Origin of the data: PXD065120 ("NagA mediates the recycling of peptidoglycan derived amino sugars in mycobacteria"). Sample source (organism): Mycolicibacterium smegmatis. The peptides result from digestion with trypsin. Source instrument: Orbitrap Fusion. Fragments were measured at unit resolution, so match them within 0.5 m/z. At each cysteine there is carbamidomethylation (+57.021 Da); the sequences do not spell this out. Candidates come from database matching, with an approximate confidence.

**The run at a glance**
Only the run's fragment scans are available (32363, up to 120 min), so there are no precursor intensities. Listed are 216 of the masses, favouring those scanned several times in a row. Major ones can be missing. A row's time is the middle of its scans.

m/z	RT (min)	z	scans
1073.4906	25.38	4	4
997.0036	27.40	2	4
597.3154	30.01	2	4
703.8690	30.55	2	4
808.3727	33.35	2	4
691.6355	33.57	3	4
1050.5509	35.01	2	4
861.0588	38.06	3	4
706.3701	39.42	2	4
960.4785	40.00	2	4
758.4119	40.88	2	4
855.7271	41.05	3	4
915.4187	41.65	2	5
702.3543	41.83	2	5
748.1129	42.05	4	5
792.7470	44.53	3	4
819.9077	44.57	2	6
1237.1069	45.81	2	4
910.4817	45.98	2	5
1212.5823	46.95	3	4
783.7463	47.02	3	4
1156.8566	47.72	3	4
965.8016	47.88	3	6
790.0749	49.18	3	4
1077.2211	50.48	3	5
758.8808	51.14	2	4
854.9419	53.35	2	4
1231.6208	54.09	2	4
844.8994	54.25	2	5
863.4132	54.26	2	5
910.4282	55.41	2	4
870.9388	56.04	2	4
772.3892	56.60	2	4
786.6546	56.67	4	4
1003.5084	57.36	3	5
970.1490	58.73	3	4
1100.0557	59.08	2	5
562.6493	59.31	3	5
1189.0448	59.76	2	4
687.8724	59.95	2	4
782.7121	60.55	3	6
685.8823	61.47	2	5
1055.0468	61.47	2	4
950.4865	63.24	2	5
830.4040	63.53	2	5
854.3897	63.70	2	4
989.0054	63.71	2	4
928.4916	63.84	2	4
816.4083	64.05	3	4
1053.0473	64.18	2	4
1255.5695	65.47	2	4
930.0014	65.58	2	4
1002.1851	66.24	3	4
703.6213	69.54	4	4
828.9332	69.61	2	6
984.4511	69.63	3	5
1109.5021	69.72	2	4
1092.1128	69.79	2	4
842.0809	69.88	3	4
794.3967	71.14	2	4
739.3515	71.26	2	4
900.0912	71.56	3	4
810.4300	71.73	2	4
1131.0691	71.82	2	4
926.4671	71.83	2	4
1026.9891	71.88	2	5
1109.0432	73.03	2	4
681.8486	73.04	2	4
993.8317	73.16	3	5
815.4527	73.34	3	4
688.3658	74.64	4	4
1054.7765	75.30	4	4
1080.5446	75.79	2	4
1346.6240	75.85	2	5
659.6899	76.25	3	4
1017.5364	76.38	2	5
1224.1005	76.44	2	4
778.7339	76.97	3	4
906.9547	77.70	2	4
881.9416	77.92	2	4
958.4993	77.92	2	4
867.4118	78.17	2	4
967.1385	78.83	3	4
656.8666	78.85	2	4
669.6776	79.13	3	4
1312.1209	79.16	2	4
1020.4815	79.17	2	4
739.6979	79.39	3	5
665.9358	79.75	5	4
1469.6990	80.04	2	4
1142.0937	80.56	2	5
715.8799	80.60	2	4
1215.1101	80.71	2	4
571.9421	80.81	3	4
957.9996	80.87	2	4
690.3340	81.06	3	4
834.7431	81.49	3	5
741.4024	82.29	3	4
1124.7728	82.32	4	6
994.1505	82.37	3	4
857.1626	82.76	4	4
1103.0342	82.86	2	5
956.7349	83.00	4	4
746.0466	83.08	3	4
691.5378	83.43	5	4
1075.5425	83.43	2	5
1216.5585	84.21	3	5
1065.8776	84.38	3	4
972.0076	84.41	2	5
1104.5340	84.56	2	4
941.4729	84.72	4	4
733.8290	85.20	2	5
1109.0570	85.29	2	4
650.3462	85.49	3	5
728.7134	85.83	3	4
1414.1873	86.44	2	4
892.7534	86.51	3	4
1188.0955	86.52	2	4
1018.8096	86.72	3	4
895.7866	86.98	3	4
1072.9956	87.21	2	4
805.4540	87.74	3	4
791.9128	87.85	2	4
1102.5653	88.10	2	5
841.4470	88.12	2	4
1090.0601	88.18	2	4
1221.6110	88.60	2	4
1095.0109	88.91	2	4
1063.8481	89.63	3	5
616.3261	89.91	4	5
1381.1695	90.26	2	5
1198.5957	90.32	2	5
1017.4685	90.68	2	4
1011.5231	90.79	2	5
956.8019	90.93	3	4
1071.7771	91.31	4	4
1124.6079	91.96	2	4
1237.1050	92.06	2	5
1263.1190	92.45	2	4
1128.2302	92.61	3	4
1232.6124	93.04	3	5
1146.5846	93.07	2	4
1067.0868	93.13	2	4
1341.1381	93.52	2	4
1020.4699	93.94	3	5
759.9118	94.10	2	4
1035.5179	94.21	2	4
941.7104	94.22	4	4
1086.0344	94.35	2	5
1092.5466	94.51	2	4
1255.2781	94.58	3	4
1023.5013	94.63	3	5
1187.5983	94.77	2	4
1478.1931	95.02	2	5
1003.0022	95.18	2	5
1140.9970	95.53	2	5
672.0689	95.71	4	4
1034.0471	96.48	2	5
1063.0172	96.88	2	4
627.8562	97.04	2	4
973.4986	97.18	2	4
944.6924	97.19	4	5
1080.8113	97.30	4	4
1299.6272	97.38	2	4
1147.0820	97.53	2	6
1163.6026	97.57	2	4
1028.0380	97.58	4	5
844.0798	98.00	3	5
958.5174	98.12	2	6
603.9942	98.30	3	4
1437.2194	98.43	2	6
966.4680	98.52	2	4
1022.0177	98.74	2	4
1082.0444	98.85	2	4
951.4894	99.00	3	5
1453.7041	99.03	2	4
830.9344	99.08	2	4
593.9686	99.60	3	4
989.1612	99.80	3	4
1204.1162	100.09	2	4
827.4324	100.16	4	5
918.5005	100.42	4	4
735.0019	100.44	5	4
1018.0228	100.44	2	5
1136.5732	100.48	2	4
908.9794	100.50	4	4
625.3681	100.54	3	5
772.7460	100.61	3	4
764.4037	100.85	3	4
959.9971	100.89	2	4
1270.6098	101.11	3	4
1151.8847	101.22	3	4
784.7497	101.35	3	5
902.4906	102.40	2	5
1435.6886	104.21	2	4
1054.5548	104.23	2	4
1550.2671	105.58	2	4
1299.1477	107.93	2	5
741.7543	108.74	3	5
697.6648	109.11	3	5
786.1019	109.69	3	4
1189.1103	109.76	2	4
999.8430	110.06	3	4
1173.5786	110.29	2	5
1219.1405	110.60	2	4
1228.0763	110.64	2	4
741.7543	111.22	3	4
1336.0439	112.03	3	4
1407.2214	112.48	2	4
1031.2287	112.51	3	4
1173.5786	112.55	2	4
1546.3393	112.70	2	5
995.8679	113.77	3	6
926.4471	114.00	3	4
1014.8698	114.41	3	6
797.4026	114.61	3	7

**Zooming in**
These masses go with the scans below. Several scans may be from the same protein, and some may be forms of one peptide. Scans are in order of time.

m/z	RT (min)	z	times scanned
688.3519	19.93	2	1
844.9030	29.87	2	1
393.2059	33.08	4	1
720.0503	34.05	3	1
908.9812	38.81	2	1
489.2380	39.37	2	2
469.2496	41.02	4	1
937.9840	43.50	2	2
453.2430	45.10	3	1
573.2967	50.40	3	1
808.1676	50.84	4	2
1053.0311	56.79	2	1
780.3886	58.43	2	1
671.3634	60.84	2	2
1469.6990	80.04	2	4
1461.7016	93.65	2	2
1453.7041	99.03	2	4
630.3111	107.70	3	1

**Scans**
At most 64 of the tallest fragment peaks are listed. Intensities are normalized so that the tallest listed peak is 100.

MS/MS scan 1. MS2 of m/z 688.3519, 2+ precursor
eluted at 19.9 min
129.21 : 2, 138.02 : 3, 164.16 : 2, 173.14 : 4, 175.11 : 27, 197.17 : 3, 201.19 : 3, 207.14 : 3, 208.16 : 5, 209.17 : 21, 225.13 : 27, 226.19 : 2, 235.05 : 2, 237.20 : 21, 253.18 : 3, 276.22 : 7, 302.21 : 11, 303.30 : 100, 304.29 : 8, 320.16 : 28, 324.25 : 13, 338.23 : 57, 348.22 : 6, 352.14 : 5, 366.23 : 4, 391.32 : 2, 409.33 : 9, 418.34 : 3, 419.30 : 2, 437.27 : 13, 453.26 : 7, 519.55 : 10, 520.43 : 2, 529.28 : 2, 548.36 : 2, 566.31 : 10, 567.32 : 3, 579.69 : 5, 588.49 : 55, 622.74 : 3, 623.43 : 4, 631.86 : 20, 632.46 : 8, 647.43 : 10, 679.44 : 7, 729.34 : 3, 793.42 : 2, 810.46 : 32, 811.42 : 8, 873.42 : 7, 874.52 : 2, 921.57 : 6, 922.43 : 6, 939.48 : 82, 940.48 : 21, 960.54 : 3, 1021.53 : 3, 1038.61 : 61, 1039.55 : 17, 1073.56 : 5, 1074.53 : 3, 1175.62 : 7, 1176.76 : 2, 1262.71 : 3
Matched peaks: 175.11 = y1 +R | 303.30 = y2 +K | 418.34 = y3 +D | 647.43 = y5 +QT | 324.25 = y5^2+ | 810.46 = y6 +Y | 939.48 = y7 +E | 1038.61 = y8 +V | 1175.62 = y9 +H | 588.49 = y9^2+ | 1262.71 = y10 +S | 631.86 = y10^2+ | 201.19 = b2 +IS | 338.23 = b3 +H | 437.27 = b4 +V | 566.31 = b5 +E | 729.34 = b6 +Y | 1073.56 = b9 +QTD | 793.42 = y6-NH3 | 921.57 = y7-H2O | 922.43 = y7-NH3 | 1021.53 = y8-NH3 | 320.16 = b3-H2O | 548.36 = b5-H2O | 173.14 = a2 | 409.33 = a4 | 679.44 = precursor-H2O^2+ | 567.32 = b5 iso1 | 811.42 = y6 iso1 | 1039.55 = y8 iso1 | 1074.53 = b9 iso1 | 1176.76 = y9 iso1
Candidate sequences:
- ISHVEYQTDKR	high, 99%
Protein: Elongation factor Tu (tuf, A0QS98)

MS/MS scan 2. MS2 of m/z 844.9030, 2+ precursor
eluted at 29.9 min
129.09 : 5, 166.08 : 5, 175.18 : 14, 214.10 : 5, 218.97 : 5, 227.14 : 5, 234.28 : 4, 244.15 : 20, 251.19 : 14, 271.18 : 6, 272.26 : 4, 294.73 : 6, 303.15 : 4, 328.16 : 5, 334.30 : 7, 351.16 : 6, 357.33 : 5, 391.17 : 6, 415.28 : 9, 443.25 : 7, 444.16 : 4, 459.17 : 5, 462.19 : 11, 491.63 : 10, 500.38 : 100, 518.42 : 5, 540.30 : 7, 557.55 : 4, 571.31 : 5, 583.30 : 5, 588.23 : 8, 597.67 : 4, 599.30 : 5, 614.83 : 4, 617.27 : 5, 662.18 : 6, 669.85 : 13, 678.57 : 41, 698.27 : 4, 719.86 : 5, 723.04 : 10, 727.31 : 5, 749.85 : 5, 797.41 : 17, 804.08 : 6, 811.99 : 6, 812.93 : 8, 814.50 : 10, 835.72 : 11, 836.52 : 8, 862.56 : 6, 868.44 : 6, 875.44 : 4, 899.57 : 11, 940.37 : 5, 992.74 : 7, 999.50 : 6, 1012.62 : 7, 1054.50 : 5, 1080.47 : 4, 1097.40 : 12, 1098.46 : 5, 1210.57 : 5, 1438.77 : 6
Matched peaks: 175.18 = y1 +R | 303.15 = y2 +Q | 459.17 = y3 +R | 588.23 = y4 +E | 814.50 = y6 +PE | 443.25 = y7^2+ +A | 999.50 = y8 +N | 500.38 = y8^2+ | 678.57 = y11^2+ +QID | 334.30 = b3 +AFD | 462.19 = b4 +Q | 875.44 = b8 | 571.31 = y4-NH3 | 797.41 = y6-NH3 | 868.44 = y7-NH3 | 1210.57 = y10-NH3 | 835.72 = precursor-H2O^2+
Candidate sequences:
- AFDQIDNAPEERQR	high, 99%
Protein: Elongation factor Tu (tuf, A0QS98)

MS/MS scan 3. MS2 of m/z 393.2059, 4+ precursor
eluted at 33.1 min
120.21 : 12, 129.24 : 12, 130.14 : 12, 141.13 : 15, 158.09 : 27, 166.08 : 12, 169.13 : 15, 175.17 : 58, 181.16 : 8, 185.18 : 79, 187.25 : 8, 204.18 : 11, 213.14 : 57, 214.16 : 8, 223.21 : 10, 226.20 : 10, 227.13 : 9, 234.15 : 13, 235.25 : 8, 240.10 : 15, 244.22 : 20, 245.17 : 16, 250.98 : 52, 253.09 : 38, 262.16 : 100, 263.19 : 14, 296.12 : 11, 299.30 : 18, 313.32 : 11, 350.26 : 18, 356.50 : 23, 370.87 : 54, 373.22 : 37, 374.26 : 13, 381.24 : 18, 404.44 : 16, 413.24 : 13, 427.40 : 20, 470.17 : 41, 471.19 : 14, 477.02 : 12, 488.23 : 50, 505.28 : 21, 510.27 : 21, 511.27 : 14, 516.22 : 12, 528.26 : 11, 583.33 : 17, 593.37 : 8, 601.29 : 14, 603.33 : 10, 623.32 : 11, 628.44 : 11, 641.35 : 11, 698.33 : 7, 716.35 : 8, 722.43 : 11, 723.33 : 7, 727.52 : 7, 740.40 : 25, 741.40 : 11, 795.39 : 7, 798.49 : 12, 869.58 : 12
Matched peaks: 175.17 = y1 +R | 262.16 = y2 +S | 505.28 = y4 +NE | 253.09 = y4^2+ | 213.14 = b2 +VL | 350.26 = b3 +H | 593.37 = b5 +DK | 740.40 = b6 +F | 370.87 = b6^2+ | 477.02 = b8^2+ +PD | 698.33 = b12^2+ | 158.09 = y1-NH3 | 373.22 = y3-H2O | 488.23 = y4-NH3 | 601.29 = y5-NH3 | 716.35 = y6-NH3 | 722.43 = b6-H2O | 185.18 = a2 | 120.21 = immonium F | 374.26 = y3-H2O iso1 | 741.40 = b6 iso1
Candidate sequences:
- VLHDKFPDLNESR	high, 99%
Protein: Elongation factor Tu (tuf, A0QS98)

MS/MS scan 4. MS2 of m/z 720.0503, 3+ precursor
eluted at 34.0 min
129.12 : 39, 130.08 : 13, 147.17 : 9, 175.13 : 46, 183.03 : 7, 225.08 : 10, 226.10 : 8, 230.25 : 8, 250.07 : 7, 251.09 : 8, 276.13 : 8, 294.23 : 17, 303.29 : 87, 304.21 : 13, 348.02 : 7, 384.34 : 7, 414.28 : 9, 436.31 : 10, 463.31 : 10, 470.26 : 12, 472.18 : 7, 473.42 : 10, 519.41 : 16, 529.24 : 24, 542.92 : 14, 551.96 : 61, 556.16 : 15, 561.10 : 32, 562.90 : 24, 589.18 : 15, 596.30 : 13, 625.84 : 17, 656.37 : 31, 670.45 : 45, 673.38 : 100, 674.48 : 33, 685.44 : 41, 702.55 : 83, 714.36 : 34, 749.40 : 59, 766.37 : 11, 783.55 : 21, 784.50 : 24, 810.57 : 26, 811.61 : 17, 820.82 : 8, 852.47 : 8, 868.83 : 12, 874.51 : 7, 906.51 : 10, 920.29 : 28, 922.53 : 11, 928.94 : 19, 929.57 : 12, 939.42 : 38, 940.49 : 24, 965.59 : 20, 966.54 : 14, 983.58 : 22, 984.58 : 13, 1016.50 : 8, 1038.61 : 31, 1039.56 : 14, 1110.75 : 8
Relative to scan 1, this peptide measures about 782.44 Da heavier. Recurring here: scan 1's y1, y2, y6, y7 and y8. Moved by the same mass: scan 1's b2 to 983.58 (b9 here).
Matched peaks: 175.13 = y1 +R | 303.29 = y2 +K | 519.41 = y4 +TD | 810.57 = y6 +YQ | 939.42 = y7 +E | 470.26 = y7^2+ | 1038.61 = y8 +V | 852.47 = y14^2+ | 783.55 = b7 | 983.58 = b9 +IS | 561.10 = b10^2+ +H | 820.82 = b14^2+ | 922.53 = y7-NH3 | 965.59 = b9-H2O | 551.96 = b10-H2O^2+ | 714.36 = precursor-H2O^3+ | 811.61 = y6 iso1 | 940.49 = y7 iso1 | 966.54 = b9-H2O iso1 | 984.58 = b9 iso1 | 1039.56 = y8 iso1
Candidate sequences:
- QRGITINISHVEYQTDKR	high, 99%
Protein: Elongation factor Tu (tuf, A0QS98)

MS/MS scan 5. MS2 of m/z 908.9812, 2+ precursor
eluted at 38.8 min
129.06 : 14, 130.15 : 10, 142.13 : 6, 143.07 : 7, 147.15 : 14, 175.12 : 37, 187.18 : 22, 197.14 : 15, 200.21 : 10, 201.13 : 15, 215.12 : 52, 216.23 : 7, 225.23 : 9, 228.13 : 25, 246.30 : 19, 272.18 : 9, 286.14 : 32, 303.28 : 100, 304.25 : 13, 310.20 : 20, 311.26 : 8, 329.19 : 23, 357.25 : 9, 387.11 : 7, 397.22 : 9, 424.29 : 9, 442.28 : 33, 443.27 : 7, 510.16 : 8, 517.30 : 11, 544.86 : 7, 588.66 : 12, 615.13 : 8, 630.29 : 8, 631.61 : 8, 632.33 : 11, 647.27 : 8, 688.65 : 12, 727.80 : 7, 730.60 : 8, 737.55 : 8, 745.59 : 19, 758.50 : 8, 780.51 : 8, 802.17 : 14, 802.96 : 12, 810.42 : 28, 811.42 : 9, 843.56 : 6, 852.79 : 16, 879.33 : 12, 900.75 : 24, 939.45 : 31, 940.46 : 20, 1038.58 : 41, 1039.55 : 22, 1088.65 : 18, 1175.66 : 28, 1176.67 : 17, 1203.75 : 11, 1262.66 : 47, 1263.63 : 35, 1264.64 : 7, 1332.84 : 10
Compared with scan 4, the neutral mass is about 341.18 Da lighter. Recurring here: scan 4's y1, y2, y6, y7 and y8. Shifted by that mass: that scan's b7 to 442.28 (b4 here).
Matched peaks: 175.12 = y1 +R | 303.28 = y2 +K | 647.27 = y5 +QTD | 810.42 = y6 +Y | 939.45 = y7 +E | 1038.58 = y8 +V | 1175.66 = y9 +H | 1262.66 = y10 +S | 688.65 = y11^2+ +I | 745.59 = y12^2+ +N | 802.17 = y13^2+ +I | 215.12 = b2 +IT | 442.28 = b4 +IN | 630.29 = y5-NH3 | 843.56 = y14-H2O^2+ | 197.14 = b2-H2O | 310.20 = b3-H2O | 424.29 = b4-H2O | 187.18 = a2 | 443.27 = b4 iso1 | 811.42 = y6 iso1 | 940.46 = y7 iso1 | 1039.55 = y8 iso1 | 1176.67 = y9 iso1 | 1263.63 = y10 iso1
Candidate sequences:
- ITINISHVEYQTDKR	high, 99%
Protein: Elongation factor Tu (tuf, A0QS98)

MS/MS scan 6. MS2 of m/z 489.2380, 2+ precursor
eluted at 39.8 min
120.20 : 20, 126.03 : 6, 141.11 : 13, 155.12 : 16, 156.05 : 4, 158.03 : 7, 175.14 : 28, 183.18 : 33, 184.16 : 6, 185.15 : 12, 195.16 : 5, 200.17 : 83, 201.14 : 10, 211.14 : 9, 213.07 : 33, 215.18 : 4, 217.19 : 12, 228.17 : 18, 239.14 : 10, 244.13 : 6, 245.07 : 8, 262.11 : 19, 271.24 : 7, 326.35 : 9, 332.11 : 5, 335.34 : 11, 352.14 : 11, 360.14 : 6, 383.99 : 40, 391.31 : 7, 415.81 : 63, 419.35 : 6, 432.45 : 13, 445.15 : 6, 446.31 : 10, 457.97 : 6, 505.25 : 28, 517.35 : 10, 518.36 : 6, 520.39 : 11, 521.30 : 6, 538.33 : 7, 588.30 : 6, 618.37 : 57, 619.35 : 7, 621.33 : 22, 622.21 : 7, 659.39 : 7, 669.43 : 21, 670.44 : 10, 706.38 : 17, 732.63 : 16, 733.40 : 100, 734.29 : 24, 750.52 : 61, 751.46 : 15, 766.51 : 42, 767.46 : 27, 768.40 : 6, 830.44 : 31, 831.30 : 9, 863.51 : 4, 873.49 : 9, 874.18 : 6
Against scan 3, the neutral mass is about 592.33 Da lighter. The peaks in common include that scan's y1, y2 and y4.
Matched peaks: 175.14 = y1 +R | 262.11 = y2 +S | 391.31 = y3 +E | 505.25 = y4 +N | 618.37 = y5 +L | 733.40 = y6 +D | 830.44 = y7 +P | 415.81 = y7^2+ | 360.14 = b3 +FPD | 158.03 = y1-NH3 | 217.19 = a2 | 332.11 = a3 | 619.35 = y5 iso1 | 734.29 = y6 iso1 | 831.30 = y7 iso1
Candidate sequences:
- FPDLNESR	high, 98%
Protein: Elongation factor Tu (tuf, A0QS98)

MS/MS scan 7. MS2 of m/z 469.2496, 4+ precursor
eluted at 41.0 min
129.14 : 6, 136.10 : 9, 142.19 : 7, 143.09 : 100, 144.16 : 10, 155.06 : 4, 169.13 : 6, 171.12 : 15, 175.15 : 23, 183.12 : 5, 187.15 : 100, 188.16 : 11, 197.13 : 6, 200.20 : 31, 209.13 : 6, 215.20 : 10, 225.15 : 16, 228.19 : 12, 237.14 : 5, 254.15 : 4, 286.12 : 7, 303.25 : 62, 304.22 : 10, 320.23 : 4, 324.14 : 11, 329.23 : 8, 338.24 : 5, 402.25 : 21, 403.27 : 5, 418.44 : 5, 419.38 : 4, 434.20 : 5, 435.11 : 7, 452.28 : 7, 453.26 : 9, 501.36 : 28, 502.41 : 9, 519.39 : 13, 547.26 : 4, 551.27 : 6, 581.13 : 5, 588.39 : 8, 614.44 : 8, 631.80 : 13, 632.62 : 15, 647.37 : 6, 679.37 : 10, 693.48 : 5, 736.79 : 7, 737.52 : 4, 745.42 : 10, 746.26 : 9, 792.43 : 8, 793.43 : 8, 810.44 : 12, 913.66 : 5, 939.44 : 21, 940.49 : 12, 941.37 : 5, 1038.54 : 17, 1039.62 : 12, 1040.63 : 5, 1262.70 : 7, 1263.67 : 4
Relative to scan 5, this peptide measures about 57.02 Da heavier. Recurring here: that scan's y1, y2, y5, y6, y7, y8, y10 and y12^2+.
Matched peaks: 175.15 = y1 +R | 303.25 = y2 +K | 519.39 = y4 +TD | 647.37 = y5 +Q | 324.14 = y5^2+ | 810.44 = y6 +Y | 939.44 = y7 +E | 1038.54 = y8 +V | 588.39 = y9^2+ +H | 1262.70 = y10 +S | 631.80 = y10^2+ | 745.42 = y12^2+ +NI | 171.12 = b2 +GI | 614.44 = b11^2+ | 286.12 = y2-NH3 | 501.36 = y4-H2O | 792.43 = y6-H2O | 679.37 = y11-H2O^2+ | 254.15 = b3-H2O | 143.09 = a2 | 136.10 = immonium Y | 502.41 = y4-H2O iso1 | 940.49 = y7 iso1 | 1039.62 = y8 iso1 | 1263.67 = y10 iso1
Candidate sequences:
- GITINISHVEYQTDKR	high, 99%
Protein: Elongation factor Tu (tuf, A0QS98)

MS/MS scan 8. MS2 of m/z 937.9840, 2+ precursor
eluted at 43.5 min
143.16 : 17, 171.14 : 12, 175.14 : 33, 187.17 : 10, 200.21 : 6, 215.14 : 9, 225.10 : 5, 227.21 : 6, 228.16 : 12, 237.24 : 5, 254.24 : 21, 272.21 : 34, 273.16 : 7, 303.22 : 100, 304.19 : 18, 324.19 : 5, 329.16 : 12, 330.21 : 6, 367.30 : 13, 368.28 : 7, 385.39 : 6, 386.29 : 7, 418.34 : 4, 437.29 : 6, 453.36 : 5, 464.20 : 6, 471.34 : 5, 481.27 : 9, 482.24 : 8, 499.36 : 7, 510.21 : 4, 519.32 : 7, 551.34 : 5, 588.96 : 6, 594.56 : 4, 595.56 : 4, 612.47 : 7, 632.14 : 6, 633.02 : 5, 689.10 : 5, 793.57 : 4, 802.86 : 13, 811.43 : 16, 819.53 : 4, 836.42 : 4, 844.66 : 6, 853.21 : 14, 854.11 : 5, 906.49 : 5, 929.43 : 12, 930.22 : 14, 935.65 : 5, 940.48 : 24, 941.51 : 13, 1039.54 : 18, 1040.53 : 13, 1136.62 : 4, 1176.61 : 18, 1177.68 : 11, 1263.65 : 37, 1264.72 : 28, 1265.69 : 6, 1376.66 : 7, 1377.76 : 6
Compared with scan 7, this peptide measures about 0.98 Da heavier. Recurring here: that scan's b2, y1, y2 and y4.
Matched peaks: 175.14 = y1 +R | 303.22 = y2 +K | 418.34 = y3 +D | 519.32 = y4 +T | 811.43 = y6 +YQ[Deamidated] | 940.48 = y7 +E | 1039.54 = y8 +V | 1176.61 = y9 +H | 588.96 = y9^2+ | 1263.65 = y10 +S | 1376.66 = y11 +I | 689.10 = y11^2+ | 802.86 = y13^2+ +IN | 853.21 = y14^2+ +T | 171.14 = b2 +GI | 272.21 = b3 +T | 385.39 = b4 +I | 499.36 = b5 +N | 612.47 = b6 +I | 836.42 = b8 +SH | 935.65 = b9 +V | 254.24 = b3-H2O | 367.30 = b4-H2O | 481.27 = b5-H2O | 819.53 = b8-NH3 | 143.16 = a2 | 471.34 = a5 | 941.51 = y7 iso1 | 1040.53 = y8 iso1 | 1177.68 = y9 iso1 | 1264.72 = y10 iso1 | 1377.76 = y11 iso1
Candidate sequences:
- GITINISHVEYQ[Deamidated]TDKR	fairly high, 95%
Protein: Elongation factor Tu (tuf, A0QS98)

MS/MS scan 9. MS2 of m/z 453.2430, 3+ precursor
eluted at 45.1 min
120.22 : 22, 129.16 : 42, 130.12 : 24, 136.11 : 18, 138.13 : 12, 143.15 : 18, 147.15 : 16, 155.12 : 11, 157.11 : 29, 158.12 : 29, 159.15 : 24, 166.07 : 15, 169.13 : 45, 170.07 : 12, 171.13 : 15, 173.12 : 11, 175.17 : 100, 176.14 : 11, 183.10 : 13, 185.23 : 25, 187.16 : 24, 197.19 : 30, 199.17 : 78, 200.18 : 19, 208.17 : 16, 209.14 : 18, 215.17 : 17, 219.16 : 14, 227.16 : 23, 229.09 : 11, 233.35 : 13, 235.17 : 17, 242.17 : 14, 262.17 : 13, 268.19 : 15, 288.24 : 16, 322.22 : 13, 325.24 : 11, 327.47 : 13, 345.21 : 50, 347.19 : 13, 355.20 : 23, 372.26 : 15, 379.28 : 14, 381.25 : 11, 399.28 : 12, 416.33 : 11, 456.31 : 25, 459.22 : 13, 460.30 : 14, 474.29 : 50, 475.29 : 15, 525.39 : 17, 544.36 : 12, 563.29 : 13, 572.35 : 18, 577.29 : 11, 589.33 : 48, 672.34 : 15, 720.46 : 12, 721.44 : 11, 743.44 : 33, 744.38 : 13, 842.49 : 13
Matched peaks: 175.17 = y1 +R | 288.24 = y2 +L | 345.21 = y3 +G | 474.29 = y4 +E | 589.33 = y5 +D | 227.16 = b2 +LI | 355.20 = b3 +Q | 157.11 = y1-H2O | 158.12 = y1-NH3 | 456.31 = y4-H2O | 209.14 = b2-H2O | 199.17 = a2 | 475.29 = y4 iso1
Candidate sequences:
- LIQPVAM[Oxidation]DEGLR	high, 99%
Protein: Elongation factor Tu (tuf, A0QS98)

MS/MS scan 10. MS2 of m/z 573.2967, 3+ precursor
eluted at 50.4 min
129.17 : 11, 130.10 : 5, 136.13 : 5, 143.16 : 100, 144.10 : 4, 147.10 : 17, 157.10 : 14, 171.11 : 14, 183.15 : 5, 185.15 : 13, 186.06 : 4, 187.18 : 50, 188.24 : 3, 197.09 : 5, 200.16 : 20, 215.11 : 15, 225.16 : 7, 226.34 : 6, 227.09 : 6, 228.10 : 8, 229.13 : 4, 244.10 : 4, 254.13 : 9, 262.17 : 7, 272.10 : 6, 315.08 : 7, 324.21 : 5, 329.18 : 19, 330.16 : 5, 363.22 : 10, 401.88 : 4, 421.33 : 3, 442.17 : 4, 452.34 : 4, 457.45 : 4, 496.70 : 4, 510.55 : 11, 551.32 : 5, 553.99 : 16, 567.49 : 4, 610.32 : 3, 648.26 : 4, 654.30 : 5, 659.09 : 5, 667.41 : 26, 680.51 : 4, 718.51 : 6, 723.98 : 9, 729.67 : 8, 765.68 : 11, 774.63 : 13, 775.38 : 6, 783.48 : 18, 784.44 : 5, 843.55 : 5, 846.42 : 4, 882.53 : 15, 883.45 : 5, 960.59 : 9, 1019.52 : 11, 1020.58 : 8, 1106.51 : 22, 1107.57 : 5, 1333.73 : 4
Compared with scan 7, this peptide measures about 156.10 Da lighter. Shared peaks include that scan's b2. Moved by the same mass: that scan's y2 to 147.10 (y1 here), y4 to 363.22 (y3 here), y6 to 654.30 (y5 here), y7 to 783.48 (y6 here), y8 to 882.53 (y7 here).
Matched peaks: 147.10 = y1 +K | 262.17 = y2 +D | 363.22 = y3 +T | 654.30 = y5 +YQ | 783.48 = y6 +E | 882.53 = y7 +V | 1019.52 = y8 +H | 510.55 = y8^2+ | 1106.51 = y9 +S | 553.99 = y9^2+ | 610.32 = y10^2+ +I | 1333.73 = y11 +N | 667.41 = y11^2+ | 723.98 = y12^2+ +I | 774.63 = y13^2+ +T | 171.11 = b2 +GI | 272.10 = b3 +T | 129.17 = y1-H2O | 254.13 = b3-H2O | 143.16 = a2 | 136.13 = immonium Y | 784.44 = y6 iso1 | 883.45 = y7 iso1 | 1020.58 = y8 iso1 | 1107.57 = y9 iso1
Candidate sequences:
- GITINISHVEYQTDK	high, 99%
Protein: Elongation factor Tu (tuf, A0QS98)

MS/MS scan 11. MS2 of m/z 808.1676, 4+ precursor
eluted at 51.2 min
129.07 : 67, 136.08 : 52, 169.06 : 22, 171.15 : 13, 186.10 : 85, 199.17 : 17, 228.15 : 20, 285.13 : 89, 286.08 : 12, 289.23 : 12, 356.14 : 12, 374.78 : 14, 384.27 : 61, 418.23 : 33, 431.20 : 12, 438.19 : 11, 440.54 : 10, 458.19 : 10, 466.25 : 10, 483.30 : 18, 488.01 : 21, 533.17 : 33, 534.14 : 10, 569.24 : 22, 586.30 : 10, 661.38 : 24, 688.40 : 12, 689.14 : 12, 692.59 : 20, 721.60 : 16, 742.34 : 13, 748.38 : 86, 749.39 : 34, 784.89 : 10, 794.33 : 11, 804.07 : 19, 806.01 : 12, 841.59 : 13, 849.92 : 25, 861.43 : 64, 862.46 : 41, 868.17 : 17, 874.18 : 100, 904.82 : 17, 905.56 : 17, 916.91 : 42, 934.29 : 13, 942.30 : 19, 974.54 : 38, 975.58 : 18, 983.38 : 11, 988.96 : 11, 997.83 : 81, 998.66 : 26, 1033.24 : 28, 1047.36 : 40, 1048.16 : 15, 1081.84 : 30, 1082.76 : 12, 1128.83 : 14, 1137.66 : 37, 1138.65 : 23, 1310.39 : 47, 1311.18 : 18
Matched peaks: 289.23 = y3 +GGR | 418.23 = y4 +E | 533.17 = y5 +D | 661.38 = y6 +K | 748.38 = y7 +S | 861.43 = y8 +L | 431.20 = y8^2+ | 974.54 = y9 +I | 488.01 = y9^2+ | 1137.66 = y10 +Y | 849.92 = y15^2+ | 1033.24 = y18^2+ +HTE | 689.14 = y18^3+ | 1081.84 = y19^2+ +P | 721.60 = y19^3+ | 1310.39 = y24^2+ | 874.18 = y24^3+ | 916.91 = y25^3+ +K | 186.10 = b2 +GQ | 285.13 = b3 +V | 384.27 = b4 +V | 483.30 = b5 +V | 997.83 = b19^2+ | 1047.36 = b20^2+ +V | 1128.83 = b21^2+ +Y | 169.06 = b2-NH3 | 466.25 = b5-NH3 | 804.07 = precursor-H2O^4+ | 136.08 = immonium Y | 534.14 = y5 iso1 | 749.39 = y7 iso1 | 862.46 = y8 iso1 | 975.58 = y9 iso1 | 1138.65 = y10 iso1
Candidate sequences:
- GQVVVKPGTTTPHTEFEGQVYILSKDEGGR	high, 99%
Protein: Elongation factor Tu (tuf, A0QS98)

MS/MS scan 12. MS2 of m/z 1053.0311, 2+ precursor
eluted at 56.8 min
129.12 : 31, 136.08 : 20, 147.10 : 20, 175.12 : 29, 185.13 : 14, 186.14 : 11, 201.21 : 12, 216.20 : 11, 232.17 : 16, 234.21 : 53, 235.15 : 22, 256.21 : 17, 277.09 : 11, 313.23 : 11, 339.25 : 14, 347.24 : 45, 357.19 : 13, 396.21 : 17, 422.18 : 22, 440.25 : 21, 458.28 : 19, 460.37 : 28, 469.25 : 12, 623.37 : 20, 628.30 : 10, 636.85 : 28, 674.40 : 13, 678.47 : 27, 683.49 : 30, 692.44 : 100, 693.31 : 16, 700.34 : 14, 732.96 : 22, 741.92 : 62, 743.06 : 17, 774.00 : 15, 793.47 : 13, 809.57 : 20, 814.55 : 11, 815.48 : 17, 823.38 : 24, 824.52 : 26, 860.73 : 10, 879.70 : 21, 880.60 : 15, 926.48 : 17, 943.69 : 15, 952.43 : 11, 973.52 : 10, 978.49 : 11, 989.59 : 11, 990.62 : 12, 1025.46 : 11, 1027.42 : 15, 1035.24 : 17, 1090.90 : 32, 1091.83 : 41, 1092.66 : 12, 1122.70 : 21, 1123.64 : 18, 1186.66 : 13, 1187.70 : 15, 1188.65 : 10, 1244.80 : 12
Matched peaks: 147.10 = y1 +K | 234.21 = y2 +S | 347.24 = y3 +L | 460.37 = y4 +I | 623.37 = y5 +Y | 824.52 = y14^2+ | 256.21 = b3 +PGT | 357.19 = b4 +T | 458.28 = b5 +T | 692.44 = b7 +PH | 793.47 = b8 +T | 741.92 = b14^2+ | 129.12 = y1-H2O | 216.20 = y2-H2O | 339.25 = b4-H2O | 440.25 = b5-H2O | 674.40 = b7-H2O | 136.08 = immonium Y | 693.31 = b7 iso1
Candidate sequences:
- PGTTTPHTEFEGQVYILSK	high, 99%
Protein: Elongation factor Tu (tuf, A0QS98)

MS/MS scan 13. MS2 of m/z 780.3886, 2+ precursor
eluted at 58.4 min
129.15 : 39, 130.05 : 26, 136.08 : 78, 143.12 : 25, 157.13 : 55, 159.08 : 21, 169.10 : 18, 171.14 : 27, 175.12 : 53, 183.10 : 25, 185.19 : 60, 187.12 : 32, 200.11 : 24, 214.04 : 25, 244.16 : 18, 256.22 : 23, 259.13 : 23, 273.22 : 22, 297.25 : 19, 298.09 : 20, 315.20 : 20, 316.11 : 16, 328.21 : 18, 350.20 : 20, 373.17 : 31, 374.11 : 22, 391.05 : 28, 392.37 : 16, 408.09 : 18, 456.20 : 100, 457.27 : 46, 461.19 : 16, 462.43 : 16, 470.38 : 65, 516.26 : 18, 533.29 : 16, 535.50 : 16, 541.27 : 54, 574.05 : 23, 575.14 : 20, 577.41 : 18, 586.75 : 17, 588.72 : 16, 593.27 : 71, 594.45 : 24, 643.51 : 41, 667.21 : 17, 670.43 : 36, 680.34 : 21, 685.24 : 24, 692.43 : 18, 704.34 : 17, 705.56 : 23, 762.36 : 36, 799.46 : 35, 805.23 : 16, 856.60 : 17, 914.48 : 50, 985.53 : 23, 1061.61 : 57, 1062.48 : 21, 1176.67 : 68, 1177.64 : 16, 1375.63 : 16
Matched peaks: 175.12 = y1 +R | 373.17 = y3 +VV | 470.38 = y4 +P | 541.27 = y5 +A | 670.43 = y6 +E | 799.46 = y7 +E | 914.48 = y8 +D | 1061.61 = y9 +F | 1176.67 = y10 +D | 588.72 = y10^2+ | 1375.63 = y12 +AQ | 185.19 = b2 +LA | 256.22 = b3 +A | 157.13 = a2 | 1062.48 = y9 iso1 | 1177.64 = y10 iso1
Candidate sequences:
- LAAQDFDEEAPVVR	high, 99%
Protein: Elongation factor Tu (tuf, A0QS98)

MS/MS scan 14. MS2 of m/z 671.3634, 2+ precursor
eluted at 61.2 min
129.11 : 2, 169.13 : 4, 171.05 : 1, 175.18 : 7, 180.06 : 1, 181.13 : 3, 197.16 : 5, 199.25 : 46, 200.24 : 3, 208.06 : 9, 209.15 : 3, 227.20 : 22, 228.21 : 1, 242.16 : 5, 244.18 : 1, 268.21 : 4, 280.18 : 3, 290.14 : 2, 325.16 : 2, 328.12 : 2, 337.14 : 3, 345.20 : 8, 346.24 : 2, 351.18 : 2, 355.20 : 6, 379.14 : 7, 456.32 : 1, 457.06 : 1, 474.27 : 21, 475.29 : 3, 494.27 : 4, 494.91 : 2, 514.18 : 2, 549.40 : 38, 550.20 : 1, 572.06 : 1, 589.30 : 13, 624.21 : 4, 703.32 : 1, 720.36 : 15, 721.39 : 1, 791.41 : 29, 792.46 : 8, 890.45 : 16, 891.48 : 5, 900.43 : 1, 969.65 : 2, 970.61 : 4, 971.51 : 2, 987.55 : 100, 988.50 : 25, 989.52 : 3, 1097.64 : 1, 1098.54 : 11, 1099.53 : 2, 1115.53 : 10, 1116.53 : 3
Against scan 9, this peptide measures about 15.99 Da lighter. Shared peaks include that scan's b2, b3, y1, y3, y4 and y5.
Matched peaks: 175.18 = y1 +R | 345.20 = y3 +GL | 474.27 = y4 +E | 589.30 = y5 +D | 720.36 = y6 +M | 791.41 = y7 +A | 890.45 = y8 +V | 987.55 = y9 +P | 494.27 = y9^2+ | 1115.53 = y10 +Q | 227.20 = b2 +LI | 355.20 = b3 +Q | 970.61 = y9-NH3 | 1098.54 = y10-NH3 | 549.40 = y10-H2O^2+ | 337.14 = b3-H2O | 199.25 = a2 | 475.29 = y4 iso1 | 721.39 = y6 iso1 | 792.46 = y7 iso1 | 891.48 = y8 iso1 | 971.51 = y9-NH3 iso1 | 988.50 = y9 iso1 | 1099.53 = y10-NH3 iso1 | 1116.53 = y10 iso1
Candidate sequences:
- LIQPVAMDEGLR	high, 99%
Protein: Elongation factor Tu (tuf, A0QS98)

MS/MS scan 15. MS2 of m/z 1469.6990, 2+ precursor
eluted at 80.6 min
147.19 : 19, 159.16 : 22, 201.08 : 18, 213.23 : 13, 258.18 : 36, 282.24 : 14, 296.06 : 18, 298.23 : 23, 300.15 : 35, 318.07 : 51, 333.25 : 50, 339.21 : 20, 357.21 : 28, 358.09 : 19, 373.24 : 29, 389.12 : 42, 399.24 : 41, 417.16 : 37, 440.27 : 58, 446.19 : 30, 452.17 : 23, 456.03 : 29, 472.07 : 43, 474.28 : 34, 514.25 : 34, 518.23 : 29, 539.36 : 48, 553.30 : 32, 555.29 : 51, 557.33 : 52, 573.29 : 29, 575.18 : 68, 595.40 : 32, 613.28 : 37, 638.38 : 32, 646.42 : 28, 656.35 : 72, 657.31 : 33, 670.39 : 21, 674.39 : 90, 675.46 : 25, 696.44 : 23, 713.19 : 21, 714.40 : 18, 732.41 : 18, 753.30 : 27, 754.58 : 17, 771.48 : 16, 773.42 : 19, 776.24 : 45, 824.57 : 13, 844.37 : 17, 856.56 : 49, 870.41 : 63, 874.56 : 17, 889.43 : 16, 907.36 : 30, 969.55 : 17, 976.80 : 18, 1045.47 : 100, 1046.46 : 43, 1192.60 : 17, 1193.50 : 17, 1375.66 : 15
Matched peaks: 147.19 = y1 +K | 333.25 = y3 +SV | 446.19 = y4 +I | 776.24 = y7 +NTD | 1045.47 = y10 +PGD | 1192.60 = y11 +M[Oxidation] | 318.07 = b3 +TTD | 417.16 = b4 +V | 518.23 = b5 +T | 575.18 = b6 +G | 674.39 = b7 +V | 773.42 = b8 +V | 874.56 = b9 +T | 300.15 = b3-H2O | 399.24 = b4-H2O | 656.35 = b7-H2O | 969.55 = b10-H2O | 389.12 = a4 | 657.31 = b7-H2O iso1 | 675.46 = b7 iso1 | 1046.46 = y10 iso1
Candidate sequences:
- TTDVTGVVTLPEGTEM[Oxidation]VM[Oxidation]PGDNTDISVK	high, 99%
Protein: Elongation factor Tu (tuf, A0QS98)

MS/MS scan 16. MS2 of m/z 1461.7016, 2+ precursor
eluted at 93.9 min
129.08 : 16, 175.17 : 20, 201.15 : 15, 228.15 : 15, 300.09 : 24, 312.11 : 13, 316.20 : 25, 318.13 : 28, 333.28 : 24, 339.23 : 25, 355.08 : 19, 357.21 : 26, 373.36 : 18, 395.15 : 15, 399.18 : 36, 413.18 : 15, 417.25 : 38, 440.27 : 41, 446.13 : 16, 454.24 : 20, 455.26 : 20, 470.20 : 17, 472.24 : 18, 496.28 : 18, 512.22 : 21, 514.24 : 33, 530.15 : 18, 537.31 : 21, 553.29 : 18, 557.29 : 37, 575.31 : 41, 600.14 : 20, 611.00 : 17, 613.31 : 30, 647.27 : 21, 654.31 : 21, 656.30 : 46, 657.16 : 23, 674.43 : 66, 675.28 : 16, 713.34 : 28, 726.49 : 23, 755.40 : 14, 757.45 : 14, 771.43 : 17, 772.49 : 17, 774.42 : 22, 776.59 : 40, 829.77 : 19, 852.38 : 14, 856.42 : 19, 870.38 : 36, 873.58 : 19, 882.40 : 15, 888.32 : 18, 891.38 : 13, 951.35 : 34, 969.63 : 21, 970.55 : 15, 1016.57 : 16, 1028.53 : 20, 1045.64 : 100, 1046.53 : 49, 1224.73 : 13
Against scan 15, this peptide measures about 15.99 Da lighter. The peaks in common include scan 15's b3, b4, b6, b7, y3 and y10.
Matched peaks: 333.28 = y3 +SVK | 891.38 = y8 | 1045.64 = y10 +PG | 318.13 = b3 +TTD | 417.25 = b4 +V | 575.31 = b6 +TG | 674.43 = b7 +V | 129.08 = y1-H2O | 228.15 = y2-H2O | 316.20 = y3-NH3 | 1028.53 = y10-NH3 | 300.09 = b3-H2O | 399.18 = b4-H2O | 557.29 = b6-H2O | 656.30 = b7-H2O | 755.40 = b8-H2O | 856.42 = b9-H2O | 969.63 = b10-H2O | 175.17 = a2 | 776.59 = y7 or y14^2+ | 657.16 = b7-H2O iso1 | 675.28 = b7 iso1 | 970.55 = b10-H2O iso1 | 1046.53 = y10 iso1
Candidate sequences:
- TTDVTGVVTLPEGTEM[Oxidation]VMPGDNTDISVK	low, 50%
- TTDVTGVVTLPEGTEMVM[Oxidation]PGDNTDISVK	very low, 35%
The fragments leave the site open.
Protein: Elongation factor Tu (tuf, A0QS98)

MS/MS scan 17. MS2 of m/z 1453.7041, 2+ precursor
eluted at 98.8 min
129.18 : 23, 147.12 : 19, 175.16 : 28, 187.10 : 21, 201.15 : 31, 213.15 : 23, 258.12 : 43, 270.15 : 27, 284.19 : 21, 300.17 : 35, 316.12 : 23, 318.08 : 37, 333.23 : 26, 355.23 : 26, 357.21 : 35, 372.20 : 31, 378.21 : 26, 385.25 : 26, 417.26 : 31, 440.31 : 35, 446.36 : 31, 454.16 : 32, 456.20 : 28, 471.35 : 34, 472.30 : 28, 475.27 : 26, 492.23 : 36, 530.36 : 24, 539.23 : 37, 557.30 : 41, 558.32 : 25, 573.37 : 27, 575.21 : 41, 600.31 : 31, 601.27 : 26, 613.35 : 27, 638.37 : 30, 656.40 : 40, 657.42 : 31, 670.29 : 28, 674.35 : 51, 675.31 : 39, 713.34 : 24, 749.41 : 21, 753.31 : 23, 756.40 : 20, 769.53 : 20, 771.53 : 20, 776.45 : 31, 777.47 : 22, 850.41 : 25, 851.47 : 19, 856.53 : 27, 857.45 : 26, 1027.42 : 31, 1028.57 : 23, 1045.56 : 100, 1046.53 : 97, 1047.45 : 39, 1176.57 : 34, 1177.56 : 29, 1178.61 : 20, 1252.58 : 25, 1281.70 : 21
Relative to scan 15, the neutral mass is about 31.99 Da lighter. The peaks in common include scan 15's b4, b6, b7, y1, y3, y4, y7 and y10.
Matched peaks: 147.12 = y1 +K | 333.23 = y3 +SV | 446.36 = y4 +I | 776.45 = y7 +NTD | 1045.56 = y10 +PGD | 1176.57 = y11 +M | 318.08 = b3 +TTD | 417.26 = b4 +V | 575.21 = b6 +TG | 674.35 = b7 +V | 129.18 = y1-H2O | 316.12 = y3-NH3 | 300.17 = b3-H2O | 557.30 = b6-H2O | 656.40 = b7-H2O | 756.40 = b8-NH3 | 856.53 = b9-H2O | 1252.58 = b13-H2O | 175.16 = a2 | 1177.56 = y11 iso1
Candidate sequences:
- TTDVTGVVTLPEGTEMVMPGDNTDISVK	fairly high, 90%
Protein: Elongation factor Tu (tuf, A0QS98)

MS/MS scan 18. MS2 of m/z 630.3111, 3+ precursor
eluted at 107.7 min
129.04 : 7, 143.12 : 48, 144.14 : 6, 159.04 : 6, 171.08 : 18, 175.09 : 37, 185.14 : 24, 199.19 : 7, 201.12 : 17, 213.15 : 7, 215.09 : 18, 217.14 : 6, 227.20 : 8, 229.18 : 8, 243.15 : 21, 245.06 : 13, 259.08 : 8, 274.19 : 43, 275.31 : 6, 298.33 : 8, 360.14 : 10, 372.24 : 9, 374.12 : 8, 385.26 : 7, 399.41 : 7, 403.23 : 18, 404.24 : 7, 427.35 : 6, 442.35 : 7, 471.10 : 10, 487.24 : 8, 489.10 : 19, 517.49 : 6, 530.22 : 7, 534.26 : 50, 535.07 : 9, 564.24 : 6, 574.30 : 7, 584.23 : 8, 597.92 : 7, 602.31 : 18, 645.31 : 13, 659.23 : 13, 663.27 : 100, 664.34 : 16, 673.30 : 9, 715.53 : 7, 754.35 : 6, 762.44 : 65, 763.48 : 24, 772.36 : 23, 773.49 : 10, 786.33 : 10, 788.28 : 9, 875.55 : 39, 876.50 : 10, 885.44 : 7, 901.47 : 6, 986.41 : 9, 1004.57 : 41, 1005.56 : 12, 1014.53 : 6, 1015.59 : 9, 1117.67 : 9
Matched peaks: 175.09 = y1 +R | 274.19 = y2 +V | 403.23 = y3 +E | 534.26 = y4 +M | 663.27 = y5 +E | 762.44 = y6 +V | 875.55 = y7 +L | 1004.57 = y8 +E | 1117.67 = y9 +I | 171.08 = b2 +AV | 201.12 = b4^2+ +DD | 530.22 = b5 +E | 659.23 = b6 +E | 772.36 = b7 +L | 885.44 = b8 +I | 1014.53 = b9 +E | 564.24 = b10^2+ +L | 385.26 = y3-H2O | 645.31 = y5-H2O | 754.35 = b7-H2O | 143.12 = a2 | 535.07 = y4 iso1 | 664.34 = y5 iso1 | 763.48 = y6 iso1 | 773.49 = b7 iso1 | 876.50 = y7 iso1 | 1005.56 = y8 iso1
Candidate sequences:
- AVDDEELIELVEMEVR	high, 99%
Protein: Elongation factor Tu (tuf, A0QS98)

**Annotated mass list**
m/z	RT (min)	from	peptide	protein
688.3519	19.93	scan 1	ISHVEYQTDKR	tuf
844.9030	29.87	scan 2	AFDQIDNAPEERQR	tuf
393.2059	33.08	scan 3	VLHDKFPDLNESR	tuf
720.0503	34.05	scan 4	QRGITINISHVEYQTDKR	tuf
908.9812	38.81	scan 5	ITINISHVEYQTDKR	tuf
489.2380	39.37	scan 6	FPDLNESR	tuf
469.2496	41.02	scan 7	GITINISHVEYQTDKR	tuf
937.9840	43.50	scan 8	GITINISHVEYQ[Deamidated]TDKR	tuf
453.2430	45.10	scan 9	LIQPVAM[Oxidation]DEGLR	tuf
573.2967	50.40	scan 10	GITINISHVEYQTDK	tuf
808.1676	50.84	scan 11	GQVVVKPGTTTPHTEFEGQVYILSKDEGGR	tuf
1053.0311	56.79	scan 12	PGTTTPHTEFEGQVYILSK	tuf
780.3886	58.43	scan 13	LAAQDFDEEAPVVR	tuf
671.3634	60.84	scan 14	LIQPVAMDEGLR	tuf
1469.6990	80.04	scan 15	TTDVTGVVTLPEGTEM[Oxidation]VM[Oxidation]PGDNTDISVK	tuf
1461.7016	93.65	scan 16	TTDVTGVVTLPEGTEM[Oxidation]VMPGDNTDISVK (site uncertain)	tuf
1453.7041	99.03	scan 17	TTDVTGVVTLPEGTEMVMPGDNTDISVK	tuf
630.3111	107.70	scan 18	AVDDEELIELVEMEVR	tuf

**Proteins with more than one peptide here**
- Scans 1, 2, 3, 4, 5, 6, 7, 8, 9, 10, 11, 12, 13, 14, 15, 16, 17 and 18: 14 peptides of Elongation factor Tu (tuf, A0QS98). These scans cover residues 35-77, 142-157, 160-173, 292-321 and 337-376 of its 396 residues.